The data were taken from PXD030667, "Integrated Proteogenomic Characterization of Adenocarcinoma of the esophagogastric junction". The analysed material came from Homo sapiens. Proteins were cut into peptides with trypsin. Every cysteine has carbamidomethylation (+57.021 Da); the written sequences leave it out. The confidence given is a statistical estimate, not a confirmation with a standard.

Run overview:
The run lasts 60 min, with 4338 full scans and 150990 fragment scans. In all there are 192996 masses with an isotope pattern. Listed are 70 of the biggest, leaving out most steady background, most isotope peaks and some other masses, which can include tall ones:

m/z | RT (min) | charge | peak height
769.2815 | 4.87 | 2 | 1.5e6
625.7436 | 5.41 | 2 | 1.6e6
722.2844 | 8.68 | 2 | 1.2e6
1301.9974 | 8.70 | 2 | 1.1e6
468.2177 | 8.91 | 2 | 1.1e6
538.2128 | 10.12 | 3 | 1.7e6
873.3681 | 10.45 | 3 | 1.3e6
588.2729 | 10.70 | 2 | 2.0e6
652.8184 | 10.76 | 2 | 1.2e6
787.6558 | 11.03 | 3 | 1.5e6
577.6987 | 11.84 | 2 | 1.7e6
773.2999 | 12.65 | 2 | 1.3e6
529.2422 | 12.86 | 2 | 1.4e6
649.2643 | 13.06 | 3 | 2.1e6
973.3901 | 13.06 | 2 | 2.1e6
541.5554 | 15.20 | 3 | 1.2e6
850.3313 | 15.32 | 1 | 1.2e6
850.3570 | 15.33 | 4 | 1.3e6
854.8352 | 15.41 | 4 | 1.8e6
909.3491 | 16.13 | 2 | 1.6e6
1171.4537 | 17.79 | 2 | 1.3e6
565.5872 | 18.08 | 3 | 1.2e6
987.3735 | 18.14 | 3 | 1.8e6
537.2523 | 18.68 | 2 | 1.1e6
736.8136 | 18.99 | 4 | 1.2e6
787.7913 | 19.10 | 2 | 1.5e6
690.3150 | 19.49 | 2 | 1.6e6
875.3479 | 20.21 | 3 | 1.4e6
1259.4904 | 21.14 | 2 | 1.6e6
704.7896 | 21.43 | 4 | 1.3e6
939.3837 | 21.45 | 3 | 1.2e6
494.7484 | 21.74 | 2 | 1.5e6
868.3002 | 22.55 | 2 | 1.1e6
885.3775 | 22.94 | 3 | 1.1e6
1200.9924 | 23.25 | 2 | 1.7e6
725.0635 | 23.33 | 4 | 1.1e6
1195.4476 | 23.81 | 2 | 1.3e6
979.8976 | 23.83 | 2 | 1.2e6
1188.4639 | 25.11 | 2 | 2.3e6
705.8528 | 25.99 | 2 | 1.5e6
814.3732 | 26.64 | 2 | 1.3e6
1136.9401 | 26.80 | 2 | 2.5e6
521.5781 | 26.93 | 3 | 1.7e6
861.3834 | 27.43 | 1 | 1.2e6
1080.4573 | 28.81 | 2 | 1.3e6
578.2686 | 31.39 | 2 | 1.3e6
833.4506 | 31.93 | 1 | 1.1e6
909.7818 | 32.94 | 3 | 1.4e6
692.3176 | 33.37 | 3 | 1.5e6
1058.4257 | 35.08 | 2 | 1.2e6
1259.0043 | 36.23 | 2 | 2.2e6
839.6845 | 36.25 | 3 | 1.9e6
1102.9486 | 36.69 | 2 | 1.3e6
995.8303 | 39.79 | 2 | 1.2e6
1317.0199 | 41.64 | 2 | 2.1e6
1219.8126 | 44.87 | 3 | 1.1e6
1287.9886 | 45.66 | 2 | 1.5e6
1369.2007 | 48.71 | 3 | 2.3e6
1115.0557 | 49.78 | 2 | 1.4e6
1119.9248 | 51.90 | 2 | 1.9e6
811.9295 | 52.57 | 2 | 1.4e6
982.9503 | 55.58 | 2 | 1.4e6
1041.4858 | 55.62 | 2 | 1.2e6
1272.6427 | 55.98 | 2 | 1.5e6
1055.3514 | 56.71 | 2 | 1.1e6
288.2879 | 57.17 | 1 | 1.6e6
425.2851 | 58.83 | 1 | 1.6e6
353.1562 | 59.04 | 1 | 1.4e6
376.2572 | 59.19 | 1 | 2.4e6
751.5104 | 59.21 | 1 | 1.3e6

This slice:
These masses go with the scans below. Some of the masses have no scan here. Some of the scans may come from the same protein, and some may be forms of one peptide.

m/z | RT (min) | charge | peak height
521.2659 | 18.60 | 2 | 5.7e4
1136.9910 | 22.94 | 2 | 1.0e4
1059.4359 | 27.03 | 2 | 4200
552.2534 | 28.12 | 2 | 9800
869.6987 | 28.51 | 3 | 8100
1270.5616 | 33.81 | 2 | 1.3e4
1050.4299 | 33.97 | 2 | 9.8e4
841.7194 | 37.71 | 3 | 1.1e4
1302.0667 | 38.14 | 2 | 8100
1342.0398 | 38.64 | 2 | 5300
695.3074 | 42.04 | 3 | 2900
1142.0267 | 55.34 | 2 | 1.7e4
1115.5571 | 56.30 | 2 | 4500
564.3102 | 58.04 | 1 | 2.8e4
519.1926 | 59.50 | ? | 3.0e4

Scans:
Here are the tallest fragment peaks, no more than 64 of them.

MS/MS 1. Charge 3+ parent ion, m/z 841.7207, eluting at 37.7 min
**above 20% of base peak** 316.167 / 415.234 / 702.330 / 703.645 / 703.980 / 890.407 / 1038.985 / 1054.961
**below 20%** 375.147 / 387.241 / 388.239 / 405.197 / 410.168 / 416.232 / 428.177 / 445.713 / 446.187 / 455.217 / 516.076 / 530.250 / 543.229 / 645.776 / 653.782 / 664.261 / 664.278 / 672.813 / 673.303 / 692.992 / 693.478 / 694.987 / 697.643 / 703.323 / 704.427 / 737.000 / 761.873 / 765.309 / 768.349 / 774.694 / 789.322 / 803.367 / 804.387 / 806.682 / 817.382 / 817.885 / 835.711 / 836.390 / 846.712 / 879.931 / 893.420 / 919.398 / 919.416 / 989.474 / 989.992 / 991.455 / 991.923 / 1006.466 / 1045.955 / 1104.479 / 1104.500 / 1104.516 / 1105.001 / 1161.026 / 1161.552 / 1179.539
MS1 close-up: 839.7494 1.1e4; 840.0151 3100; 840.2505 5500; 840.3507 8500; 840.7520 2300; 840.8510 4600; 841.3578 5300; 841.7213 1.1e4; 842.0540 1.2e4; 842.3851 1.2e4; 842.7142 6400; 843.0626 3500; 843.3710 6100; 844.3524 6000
Peptide matches: {"AMIVPSSPS(+79.97)KTPEEVSTPAEEEK": 0.35, "AMIVPSS(+79.97)PSKTPEEVSTPAEEEK": 0.35, "AMIVPSSPSKT(+79.97)PEEVSTPAEEEK": 0.25, "AMIVPS(+79.97)SPSKTPEEVSTPAEEEK": 0.05}
The doubt is over which residue is modified.
Ion assignments, taking the likeliest candidate: [(405.197, "y3"), (702.330, "y6"), (803.367, "y7"), (890.407, "y8"), (445.713, "y8^2"), (989.474, "y9"), (672.813, "y12^2"), (919.416, "y16^2"), (1054.961, "y19^2"), (1104.500, "y20^2"), (1161.026, "y21^2"), (316.167, "b3"), (415.234, "b4"), (1179.539, "b11"), (703.323, "b13^2"), (817.382, "b15^2"), (1045.955, "y19-H2O^2"), (1161.552, "b11-H2O"), (387.241, "a4"), (835.711, "p-H2O^3"), (1105.001, "y20^2 isotope")]

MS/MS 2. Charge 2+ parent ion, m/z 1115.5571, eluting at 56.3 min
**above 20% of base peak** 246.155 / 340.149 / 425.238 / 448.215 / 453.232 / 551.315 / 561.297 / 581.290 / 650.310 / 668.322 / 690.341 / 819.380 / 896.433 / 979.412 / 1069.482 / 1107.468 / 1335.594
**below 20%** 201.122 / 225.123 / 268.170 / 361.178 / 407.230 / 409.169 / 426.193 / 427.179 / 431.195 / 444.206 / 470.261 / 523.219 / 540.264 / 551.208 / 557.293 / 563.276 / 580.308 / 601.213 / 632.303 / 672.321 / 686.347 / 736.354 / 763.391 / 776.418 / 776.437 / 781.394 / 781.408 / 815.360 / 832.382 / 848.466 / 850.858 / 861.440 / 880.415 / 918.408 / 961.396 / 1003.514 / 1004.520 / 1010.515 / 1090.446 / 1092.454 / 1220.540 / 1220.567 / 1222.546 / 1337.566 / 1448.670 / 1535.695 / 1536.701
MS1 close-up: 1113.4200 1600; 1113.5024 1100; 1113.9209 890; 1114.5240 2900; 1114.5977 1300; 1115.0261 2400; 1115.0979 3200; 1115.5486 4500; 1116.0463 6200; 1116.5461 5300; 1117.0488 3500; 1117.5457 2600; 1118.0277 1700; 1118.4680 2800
Peptide matches: {"RLQQQIKDLQVQM(+15.99)DEDAR": 0.55, "another sequence or form": 0.45}
Ion assignments: [(246.155, "y2"), (361.178, "y3"), (979.412, "y8"), (1107.468, "y9"), (1220.567, "y10"), (1335.594, "y11"), (961.396, "y8-H2O"), (1090.446, "y9-NH3")]

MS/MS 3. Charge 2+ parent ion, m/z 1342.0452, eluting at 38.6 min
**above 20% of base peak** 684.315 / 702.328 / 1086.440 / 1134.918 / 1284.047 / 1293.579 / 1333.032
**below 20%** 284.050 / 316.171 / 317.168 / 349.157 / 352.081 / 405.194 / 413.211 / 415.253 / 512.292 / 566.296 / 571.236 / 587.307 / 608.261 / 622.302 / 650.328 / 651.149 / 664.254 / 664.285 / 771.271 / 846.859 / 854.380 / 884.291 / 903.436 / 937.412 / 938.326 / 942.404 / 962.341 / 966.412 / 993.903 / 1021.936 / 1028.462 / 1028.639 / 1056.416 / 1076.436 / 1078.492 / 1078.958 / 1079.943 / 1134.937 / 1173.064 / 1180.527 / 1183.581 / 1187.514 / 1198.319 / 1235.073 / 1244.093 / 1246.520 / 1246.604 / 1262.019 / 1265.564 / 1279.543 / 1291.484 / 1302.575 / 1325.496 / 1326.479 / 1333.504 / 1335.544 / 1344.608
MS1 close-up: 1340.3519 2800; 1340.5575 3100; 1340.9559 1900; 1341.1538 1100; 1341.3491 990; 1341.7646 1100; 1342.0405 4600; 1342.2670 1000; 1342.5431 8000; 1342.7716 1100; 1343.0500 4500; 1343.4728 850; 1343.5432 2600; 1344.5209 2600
Peptide matches: unidentified

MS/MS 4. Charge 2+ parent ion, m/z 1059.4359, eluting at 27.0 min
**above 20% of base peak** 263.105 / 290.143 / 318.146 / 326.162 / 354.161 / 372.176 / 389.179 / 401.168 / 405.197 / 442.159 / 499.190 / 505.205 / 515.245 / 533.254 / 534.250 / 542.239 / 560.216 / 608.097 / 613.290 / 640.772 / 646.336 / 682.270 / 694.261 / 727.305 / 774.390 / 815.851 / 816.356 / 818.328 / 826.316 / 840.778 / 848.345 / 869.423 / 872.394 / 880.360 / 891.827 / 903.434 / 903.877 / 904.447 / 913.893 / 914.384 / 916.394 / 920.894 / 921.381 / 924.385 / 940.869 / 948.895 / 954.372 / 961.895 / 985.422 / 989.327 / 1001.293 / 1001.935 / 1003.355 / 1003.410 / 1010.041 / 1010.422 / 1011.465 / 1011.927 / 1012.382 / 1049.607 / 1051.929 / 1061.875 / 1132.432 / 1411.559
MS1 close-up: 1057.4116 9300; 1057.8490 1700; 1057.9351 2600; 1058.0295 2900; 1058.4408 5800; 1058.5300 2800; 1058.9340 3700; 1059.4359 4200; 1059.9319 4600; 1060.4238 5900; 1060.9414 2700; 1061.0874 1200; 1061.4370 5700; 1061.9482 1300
Peptide matches: {"Q(+0.98)EIESETT(+79.97)SEEQIQEEK": 0.70, "another sequence or form": 0.30}
Ion assignments: [(405.197, "y3"), (533.254, "y4"), (646.336, "y5"), (774.390, "y6"), (903.434, "y7"), (372.176, "b3"), (818.328, "b7"), (515.245, "y4-H2O"), (921.381, "y15-H2O^2"), (354.161, "b3-H2O"), (1010.422, "p-H3PO4^2")]

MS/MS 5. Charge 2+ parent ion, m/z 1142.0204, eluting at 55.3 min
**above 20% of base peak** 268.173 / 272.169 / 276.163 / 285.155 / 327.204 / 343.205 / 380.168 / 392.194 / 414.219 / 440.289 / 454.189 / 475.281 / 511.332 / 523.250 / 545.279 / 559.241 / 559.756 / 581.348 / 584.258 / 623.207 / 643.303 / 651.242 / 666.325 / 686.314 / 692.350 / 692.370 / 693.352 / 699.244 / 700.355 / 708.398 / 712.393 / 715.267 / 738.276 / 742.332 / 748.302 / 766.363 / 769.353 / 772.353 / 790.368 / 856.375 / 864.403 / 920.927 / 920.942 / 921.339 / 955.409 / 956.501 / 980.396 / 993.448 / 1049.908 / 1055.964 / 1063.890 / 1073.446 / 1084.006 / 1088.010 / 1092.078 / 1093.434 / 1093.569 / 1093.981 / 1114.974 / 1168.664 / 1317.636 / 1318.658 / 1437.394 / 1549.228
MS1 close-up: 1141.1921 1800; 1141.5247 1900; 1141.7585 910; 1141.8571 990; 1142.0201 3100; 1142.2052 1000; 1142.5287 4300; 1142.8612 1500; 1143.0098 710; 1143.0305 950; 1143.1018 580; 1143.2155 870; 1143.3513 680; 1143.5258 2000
Peptide matches: {"NVLLANSSS(+79.97)PQVEGDFAMAPR": 0.75, "NVLLANSS(+79.97)SPQVEGDFAMAPR": 0.20}
The doubt is over which residue is modified.
Ion assignments, taking the likeliest candidate: [(272.169, "y2"), (343.205, "y3"), (545.279, "y5"), (692.350, "y6"), (864.403, "y8"), (993.448, "y9"), (1317.636, "y12"), (327.204, "b3"), (440.289, "b4"), (511.332, "b5"), (712.393, "b7"), (790.368, "y7-NH3"), (1093.569, "b11-H3PO4")]

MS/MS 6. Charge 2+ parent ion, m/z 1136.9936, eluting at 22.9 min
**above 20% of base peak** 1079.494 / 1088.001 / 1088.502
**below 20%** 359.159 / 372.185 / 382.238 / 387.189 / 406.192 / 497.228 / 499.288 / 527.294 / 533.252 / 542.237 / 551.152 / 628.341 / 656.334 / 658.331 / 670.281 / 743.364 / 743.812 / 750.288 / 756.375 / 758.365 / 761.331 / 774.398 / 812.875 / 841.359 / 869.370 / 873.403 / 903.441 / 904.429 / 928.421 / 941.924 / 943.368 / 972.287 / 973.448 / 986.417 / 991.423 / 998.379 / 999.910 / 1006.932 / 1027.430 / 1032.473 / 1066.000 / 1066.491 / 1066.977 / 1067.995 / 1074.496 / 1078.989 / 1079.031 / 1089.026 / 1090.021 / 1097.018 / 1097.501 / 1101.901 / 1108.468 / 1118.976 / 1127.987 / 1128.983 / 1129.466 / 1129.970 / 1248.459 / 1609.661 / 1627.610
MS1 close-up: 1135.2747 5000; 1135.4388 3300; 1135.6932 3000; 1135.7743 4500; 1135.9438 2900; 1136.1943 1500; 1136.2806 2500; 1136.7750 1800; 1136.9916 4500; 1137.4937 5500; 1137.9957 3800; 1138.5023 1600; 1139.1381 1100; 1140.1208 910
Peptide matches: {"RQEIESETTS(+79.97)EEQIQEEK": 0.95}
Ion assignments: [(533.252, "y4"), (774.398, "y6"), (903.441, "y7"), (1032.473, "y8"), (527.294, "b4"), (656.334, "b5"), (743.364, "b6"), (973.448, "b8"), (1074.496, "b9"), (750.288, "b12^2"), (1627.610, "b13"), (387.189, "y3-H2O"), (628.341, "y5-H2O"), (756.375, "y6-H2O"), (986.417, "y16-NH3^2"), (1609.661, "b13-H2O"), (1088.001, "p-H3PO4^2"), (1127.987, "p-H2O^2"), (1088.502, "p-H3PO4^2 isotope")]

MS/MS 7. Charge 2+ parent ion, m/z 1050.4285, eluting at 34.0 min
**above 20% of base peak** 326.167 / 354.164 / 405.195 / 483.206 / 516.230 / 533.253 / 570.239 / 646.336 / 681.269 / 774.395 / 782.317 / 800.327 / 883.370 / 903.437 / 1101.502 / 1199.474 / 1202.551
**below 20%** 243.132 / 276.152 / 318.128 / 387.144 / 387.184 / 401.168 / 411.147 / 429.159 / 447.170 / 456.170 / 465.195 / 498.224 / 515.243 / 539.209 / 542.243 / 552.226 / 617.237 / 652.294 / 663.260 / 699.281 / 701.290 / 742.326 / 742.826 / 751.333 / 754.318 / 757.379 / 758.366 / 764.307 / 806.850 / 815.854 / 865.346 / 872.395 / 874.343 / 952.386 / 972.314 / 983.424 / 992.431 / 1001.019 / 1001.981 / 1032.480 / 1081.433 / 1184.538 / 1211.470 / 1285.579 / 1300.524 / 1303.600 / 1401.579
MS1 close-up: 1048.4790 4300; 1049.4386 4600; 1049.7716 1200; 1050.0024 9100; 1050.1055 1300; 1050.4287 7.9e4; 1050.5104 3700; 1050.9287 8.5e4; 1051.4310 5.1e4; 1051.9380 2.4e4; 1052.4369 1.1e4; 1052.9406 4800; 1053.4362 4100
Against scan 6, this peptide measures about 173.13 Da lighter. The peaks in common include that scan's y4, y6, y7 and y8. Shifted by that mass: scan 6's b4 to 354.164 (b3 here), b5 to 483.206 (b4 here), b6 to 570.239 (b5 here), b8 to 800.327 (b7 here).
Peptide matches: {"(-17.03)-QEIESETTS(+79.97)EEQIQEEK": 0.98}
Ion assignments: [(276.152, "y2"), (405.195, "y3"), (533.253, "y4"), (646.336, "y5"), (774.395, "y6"), (903.437, "y7"), (1032.480, "y8"), (1199.474, "y9"), (1300.524, "y10"), (1401.579, "y11"), (701.290, "y11^2"), (354.164, "b3"), (483.206, "b4"), (570.239, "b5"), (699.281, "b6"), (800.327, "b7"), (387.184, "y3-H2O"), (515.243, "y4-H2O"), (516.230, "y4-NH3"), (1101.502, "y9-H3PO4"), (1202.551, "y10-H3PO4"), (1303.600, "y11-H3PO4"), (652.294, "y11-H3PO4^2"), (465.195, "b4-H2O"), (552.226, "b5-H2O"), (681.269, "b6-H2O"), (782.317, "b7-H2O"), (883.370, "b8-H2O"), (326.167, "a3"), (542.243, "a5"), (243.132, "internal EI"), (318.128, "internal SET"), (447.170, "internal ESET")]

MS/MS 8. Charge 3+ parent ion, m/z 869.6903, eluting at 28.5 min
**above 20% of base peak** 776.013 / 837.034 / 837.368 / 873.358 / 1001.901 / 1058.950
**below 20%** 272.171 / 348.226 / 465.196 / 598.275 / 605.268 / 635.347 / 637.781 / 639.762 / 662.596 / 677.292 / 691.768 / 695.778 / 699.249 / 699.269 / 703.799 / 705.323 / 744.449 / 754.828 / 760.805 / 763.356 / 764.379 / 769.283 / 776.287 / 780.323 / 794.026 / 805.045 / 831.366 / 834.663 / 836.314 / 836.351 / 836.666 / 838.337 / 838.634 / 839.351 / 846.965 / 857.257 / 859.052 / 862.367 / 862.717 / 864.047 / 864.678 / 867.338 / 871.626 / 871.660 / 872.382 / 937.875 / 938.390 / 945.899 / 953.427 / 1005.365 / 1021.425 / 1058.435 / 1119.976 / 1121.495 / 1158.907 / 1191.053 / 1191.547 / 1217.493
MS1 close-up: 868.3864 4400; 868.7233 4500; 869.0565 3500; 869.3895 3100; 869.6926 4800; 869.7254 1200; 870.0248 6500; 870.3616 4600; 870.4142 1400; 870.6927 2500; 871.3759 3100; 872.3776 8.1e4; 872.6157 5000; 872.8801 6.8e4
Peptide matches: {"GGS(+79.97)PIIQEPEEPSEHREESS(+79.97)PR": 0.70, "GGS(+79.97)PIIQEPEEPS(+79.97)EHREESSPR": 0.15, "GGS(+79.97)PIIQEPEEPSEHREES(+79.97)SPR": 0.05}
The doubt is over which residue is modified.
Ion assignments, taking the likeliest candidate: [(272.171, "y2"), (695.778, "y11^2"), (873.358, "y14^2"), (937.875, "y15^2"), (1001.901, "y16^2"), (1058.435, "y17^2"), (776.013, "y19^3"), (605.268, "b6"), (862.367, "b8"), (1217.493, "b11"), (598.275, "y10-H3PO4^2"), (635.347, "b7-H3PO4"), (764.379, "b8-H3PO4"), (837.034, "p-H3PO4^3"), (837.368, "p-H3PO4^3 isotope")]

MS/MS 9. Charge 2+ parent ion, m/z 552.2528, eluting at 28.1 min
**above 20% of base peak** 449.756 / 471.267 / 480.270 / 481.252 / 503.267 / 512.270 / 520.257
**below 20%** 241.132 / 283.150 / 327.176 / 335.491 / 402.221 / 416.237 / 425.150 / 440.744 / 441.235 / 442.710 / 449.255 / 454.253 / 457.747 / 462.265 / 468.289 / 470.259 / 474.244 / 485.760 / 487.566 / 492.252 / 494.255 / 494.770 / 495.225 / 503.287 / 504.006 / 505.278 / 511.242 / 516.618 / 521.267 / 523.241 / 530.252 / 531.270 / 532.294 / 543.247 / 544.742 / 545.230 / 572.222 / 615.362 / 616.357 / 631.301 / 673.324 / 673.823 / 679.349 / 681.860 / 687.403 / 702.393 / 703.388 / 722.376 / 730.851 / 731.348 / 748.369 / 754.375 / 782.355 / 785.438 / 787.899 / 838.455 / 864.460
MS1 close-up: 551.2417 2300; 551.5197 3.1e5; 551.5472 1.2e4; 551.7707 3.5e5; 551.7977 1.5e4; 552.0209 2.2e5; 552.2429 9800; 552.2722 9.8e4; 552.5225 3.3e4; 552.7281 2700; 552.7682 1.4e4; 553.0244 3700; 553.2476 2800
Peptide matches: {"RTS(+79.97)FPLM(+15.99)R": 0.85, "RT(+79.97)SFPLM(+15.99)R": 0.10}
The doubt is over which residue is modified.
Ion assignments, taking the likeliest candidate: [(532.294, "y4"), (679.349, "y5"), (425.150, "b3"), (572.222, "b4"), (782.355, "b6"), (468.289, "y4-CH4SO"), (615.362, "y5-CH4SO"), (748.369, "y6-H3PO4"), (241.132, "b2-NH3"), (327.176, "b3-H3PO4"), (474.244, "b4-H3PO4"), (503.267, "p-H3PO4^2"), (520.257, "p-CH4SO^2"), (543.247, "p-H2O^2")]

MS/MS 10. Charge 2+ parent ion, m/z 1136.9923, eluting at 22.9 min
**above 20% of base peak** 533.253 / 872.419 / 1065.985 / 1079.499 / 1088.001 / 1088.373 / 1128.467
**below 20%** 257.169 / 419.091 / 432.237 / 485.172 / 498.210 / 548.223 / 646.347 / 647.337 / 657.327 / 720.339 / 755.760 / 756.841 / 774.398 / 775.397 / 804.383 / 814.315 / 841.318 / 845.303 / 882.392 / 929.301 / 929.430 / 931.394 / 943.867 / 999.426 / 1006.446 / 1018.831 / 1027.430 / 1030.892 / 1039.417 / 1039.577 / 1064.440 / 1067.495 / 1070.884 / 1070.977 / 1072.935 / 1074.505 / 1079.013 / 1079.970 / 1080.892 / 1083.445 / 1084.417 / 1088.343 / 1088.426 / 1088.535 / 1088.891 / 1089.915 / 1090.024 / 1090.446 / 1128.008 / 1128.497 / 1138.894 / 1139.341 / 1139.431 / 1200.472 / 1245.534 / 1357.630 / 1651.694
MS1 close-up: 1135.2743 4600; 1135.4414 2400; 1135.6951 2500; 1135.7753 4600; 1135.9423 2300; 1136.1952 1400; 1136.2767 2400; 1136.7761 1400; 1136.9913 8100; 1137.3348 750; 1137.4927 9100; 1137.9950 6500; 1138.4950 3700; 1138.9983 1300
Peptide matches: {"RQEIESETTS(+79.97)EEQIQEEK": 0.50, "another sequence or form": 0.50}
Ion assignments: [(533.253, "y4"), (646.347, "y5"), (774.398, "y6"), (872.419, "b7"), (1074.505, "b9"), (814.315, "b13^2"), (999.426, "b16^2"), (257.169, "a2"), (1088.001, "p-H3PO4^2"), (1128.008, "p-H2O^2"), (1128.467, "p-NH3^2"), (775.397, "y6 isotope")]

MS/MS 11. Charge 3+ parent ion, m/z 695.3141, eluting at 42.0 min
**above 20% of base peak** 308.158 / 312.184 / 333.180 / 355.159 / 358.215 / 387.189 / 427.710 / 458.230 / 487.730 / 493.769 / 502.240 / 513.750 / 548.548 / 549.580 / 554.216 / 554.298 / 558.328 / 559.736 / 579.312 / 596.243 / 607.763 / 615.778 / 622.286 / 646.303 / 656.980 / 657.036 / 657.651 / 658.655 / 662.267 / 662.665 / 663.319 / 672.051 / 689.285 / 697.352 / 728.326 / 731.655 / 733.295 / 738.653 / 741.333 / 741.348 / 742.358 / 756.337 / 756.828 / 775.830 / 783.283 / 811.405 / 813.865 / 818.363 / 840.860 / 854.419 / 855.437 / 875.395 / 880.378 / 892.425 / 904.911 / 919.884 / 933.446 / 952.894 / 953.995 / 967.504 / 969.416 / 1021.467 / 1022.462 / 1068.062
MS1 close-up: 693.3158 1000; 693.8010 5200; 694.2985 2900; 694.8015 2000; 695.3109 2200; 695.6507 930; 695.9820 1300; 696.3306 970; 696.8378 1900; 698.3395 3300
Peptide matches: {"KEEPQELLQS(+79.97)QDFVGEK": 0.99}
Ion assignments: [(333.180, "y3"), (579.312, "y5"), (615.778, "y10^2"), (387.189, "b3"), (741.348, "b6"), (854.419, "b7"), (427.710, "b7^2"), (967.504, "b8"), (904.911, "b15^2"), (969.416, "b16^2"), (663.319, "y11-H2O^2"), (728.326, "y12-NH3^2"), (818.363, "b13-NH3^2"), (662.665, "p-H3PO4^3"), (355.159, "internal EPQ")]

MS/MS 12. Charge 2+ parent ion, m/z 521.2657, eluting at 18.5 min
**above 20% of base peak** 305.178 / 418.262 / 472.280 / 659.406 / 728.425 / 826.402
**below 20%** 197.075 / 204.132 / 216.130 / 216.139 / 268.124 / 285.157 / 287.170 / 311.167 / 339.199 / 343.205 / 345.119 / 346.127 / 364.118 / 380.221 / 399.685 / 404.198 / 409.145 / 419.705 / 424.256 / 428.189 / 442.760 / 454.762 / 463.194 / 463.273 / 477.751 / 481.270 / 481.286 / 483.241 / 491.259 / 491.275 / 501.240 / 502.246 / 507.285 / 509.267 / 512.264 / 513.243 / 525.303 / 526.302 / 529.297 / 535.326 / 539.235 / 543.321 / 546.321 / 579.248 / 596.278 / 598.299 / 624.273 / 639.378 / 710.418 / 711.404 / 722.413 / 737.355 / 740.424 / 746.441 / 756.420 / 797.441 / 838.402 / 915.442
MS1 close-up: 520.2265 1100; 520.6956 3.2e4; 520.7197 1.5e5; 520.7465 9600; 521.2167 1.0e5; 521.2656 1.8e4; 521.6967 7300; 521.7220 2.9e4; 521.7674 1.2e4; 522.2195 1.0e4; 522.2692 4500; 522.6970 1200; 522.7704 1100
Peptide matches: {"SKS(+79.97)LQLTGK": 0.98}
Ion assignments: [(204.132, "y2"), (305.178, "y3"), (418.262, "y4"), (546.321, "y5"), (659.406, "y6"), (826.402, "y7"), (477.751, "y8^2"), (216.130, "b2"), (624.273, "b5"), (737.355, "b6"), (838.402, "b7"), (419.705, "b7^2"), (287.170, "y3-H2O"), (529.297, "y5-NH3"), (728.425, "y7-H3PO4"), (285.157, "b3-H3PO4"), (639.378, "b6-H3PO4"), (740.424, "b7-H3PO4"), (797.441, "b8-H3PO4"), (596.278, "a5"), (472.280, "p-H3PO4^2"), (512.264, "p-H2O^2"), (409.145, "internal S(+79.97)LQ")]

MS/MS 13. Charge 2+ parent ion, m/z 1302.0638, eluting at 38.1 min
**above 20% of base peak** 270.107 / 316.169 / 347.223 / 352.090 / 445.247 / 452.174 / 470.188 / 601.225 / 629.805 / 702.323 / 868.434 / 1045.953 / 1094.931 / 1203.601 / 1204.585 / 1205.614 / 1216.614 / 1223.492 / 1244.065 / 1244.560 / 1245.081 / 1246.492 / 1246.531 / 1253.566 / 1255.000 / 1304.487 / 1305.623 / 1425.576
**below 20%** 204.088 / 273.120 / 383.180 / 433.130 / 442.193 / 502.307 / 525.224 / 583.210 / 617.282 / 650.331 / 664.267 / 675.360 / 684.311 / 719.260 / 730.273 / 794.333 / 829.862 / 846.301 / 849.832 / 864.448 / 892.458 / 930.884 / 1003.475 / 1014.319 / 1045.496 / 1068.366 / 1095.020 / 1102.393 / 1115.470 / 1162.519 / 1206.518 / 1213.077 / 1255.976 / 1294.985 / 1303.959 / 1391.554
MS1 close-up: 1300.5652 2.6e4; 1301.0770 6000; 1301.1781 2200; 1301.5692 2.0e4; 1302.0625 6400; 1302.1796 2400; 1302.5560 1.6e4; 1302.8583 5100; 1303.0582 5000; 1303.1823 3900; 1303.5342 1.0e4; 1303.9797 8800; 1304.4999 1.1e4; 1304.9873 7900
Peptide matches: {"AMIVPSSPSKT(+79.97)PEEVST(+79.97)PAEEEK": 0.30, "AMIVPSSPSKT(+79.97)PEEVS(+79.97)TPAEEEK": 0.15, "another sequence or form": 0.55}
The doubt is over which residue is modified.
Ion assignments, taking the likeliest candidate: [(702.323, "y6"), (664.267, "y11^2"), (1094.931, "y19^2"), (316.169, "b3"), (684.311, "y6-H2O"), (1045.953, "y19-H3PO4^2"), (1162.519, "b11-NH3"), (629.805, "b12-H2O^2")]

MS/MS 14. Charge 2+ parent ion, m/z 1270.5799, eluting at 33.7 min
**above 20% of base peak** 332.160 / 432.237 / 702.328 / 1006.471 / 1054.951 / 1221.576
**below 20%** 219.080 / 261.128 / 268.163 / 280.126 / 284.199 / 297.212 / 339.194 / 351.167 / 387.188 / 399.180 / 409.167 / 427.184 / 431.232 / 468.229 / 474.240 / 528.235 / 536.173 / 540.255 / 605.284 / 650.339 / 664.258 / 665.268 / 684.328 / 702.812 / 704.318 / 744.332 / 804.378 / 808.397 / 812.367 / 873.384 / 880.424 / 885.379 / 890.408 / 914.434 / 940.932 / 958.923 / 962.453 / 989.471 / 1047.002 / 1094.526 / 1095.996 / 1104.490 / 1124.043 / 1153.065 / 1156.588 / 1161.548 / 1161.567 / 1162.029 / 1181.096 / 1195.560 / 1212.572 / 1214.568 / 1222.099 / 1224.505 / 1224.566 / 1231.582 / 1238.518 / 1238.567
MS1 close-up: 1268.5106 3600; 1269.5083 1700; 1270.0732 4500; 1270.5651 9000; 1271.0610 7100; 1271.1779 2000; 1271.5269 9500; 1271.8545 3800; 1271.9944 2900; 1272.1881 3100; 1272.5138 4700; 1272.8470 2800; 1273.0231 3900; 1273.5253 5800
Peptide matches: {"AM(+15.99)IVPSSPSKT(+79.97)PEEVSTPAEEEK picked at isotope +1": 0.45, "AM(+15.99)IVPSS(+79.97)PSKTPEEVSTPAEEEK picked at isotope +1": 0.20, "AM(+15.99)IVPS(+79.97)SPSKTPEEVSTPAEEEK picked at isotope +1": 0.05, "AM(+15.99)IVPSSPS(+79.97)KTPEEVSTPAEEEK picked at isotope +1": 0.05, "another sequence or form": 0.25}
The doubt is over which residue is modified.
Ion assignments, taking the likeliest candidate: [(605.284, "y5"), (702.328, "y6"), (890.408, "y8"), (989.471, "y9"), (1054.951, "y19^2"), (1104.490, "y20^2"), (219.080, "b2"), (332.160, "b3"), (431.232, "b4"), (1195.560, "b11"), (387.188, "y3-H2O"), (873.384, "y8-NH3"), (1095.996, "y20-NH3^2"), (268.163, "b3-CH4SO"), (684.328, "b7-H2O"), (702.812, "b13-NH3^2"), (958.923, "b18-H2O^2"), (427.184, "internal PAEE")]

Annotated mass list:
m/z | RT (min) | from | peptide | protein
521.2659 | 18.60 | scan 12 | SKS(+79.97)LQLTGK | SUCO
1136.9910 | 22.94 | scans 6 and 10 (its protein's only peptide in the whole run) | RQEIESETTS(+79.97)EEQIQEEK | VCAN (rests on one peptide)
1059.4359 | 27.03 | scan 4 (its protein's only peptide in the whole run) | Q(+0.98)EIESETT(+79.97)SEEQIQEEK (uncertain) | VCAN, if the peptide is right (rests on one peptide)
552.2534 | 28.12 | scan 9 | RTS(+79.97)FPLM(+15.99)R (site uncertain) | SUCO
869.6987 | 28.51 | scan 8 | GGS(+79.97)PIIQEPEEPSEHREESS(+79.97)PR (site uncertain) | ANK2
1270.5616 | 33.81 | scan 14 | AM(+15.99)IVPSSPSKT(+79.97)PEEVSTPAEEEK picked at isotope +1 (site uncertain) | ANK2
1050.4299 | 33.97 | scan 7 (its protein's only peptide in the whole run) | (-17.03)-QEIESETTS(+79.97)EEQIQEEK | VCAN (rests on one peptide)
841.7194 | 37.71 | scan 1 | AMIVPSSPS(+79.97)KTPEEVSTPAEEEK (site uncertain) | ANK2
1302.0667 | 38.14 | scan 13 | AMIVPSSPSKT(+79.97)PEEVST(+79.97)PAEEEK (only a guess) | ANK2, if the peptide is right
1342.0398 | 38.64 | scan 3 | not assigned | -
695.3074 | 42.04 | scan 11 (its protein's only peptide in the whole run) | KEEPQELLQS(+79.97)QDFVGEK | ATE1 (rests on one peptide)
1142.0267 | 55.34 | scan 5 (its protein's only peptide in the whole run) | NVLLANSSS(+79.97)PQVEGDFAMAPR (site uncertain) | ANGEL1 (rests on one peptide)
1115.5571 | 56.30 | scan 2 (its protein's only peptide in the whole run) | RLQQQIKDLQVQM(+15.99)DEDAR (uncertain) | MYH16, if the peptide is right (rests on one peptide)
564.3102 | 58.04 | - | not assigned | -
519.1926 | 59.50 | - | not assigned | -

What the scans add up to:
- Scans 1, 8 and 14: 2 peptides of Ankyrin-2 (ANK2, Q01484). These scans cover residues 3787-3809 and 3821-3842 of its 3957 residues. Scan 13 may belong here too.
- Scans 6 and 7: 2 peptides of Versican core protein (VCAN, P13611). These scans cover residues 2107-2124 of its 3396 residues. Scans 4 and 10 may belong here too.
- Scans 9 and 12: 2 peptides of SUN domain-containing ossification factor (SUCO, Q9UBS9). These scans cover residues 1071-1087 of its 1254 residues.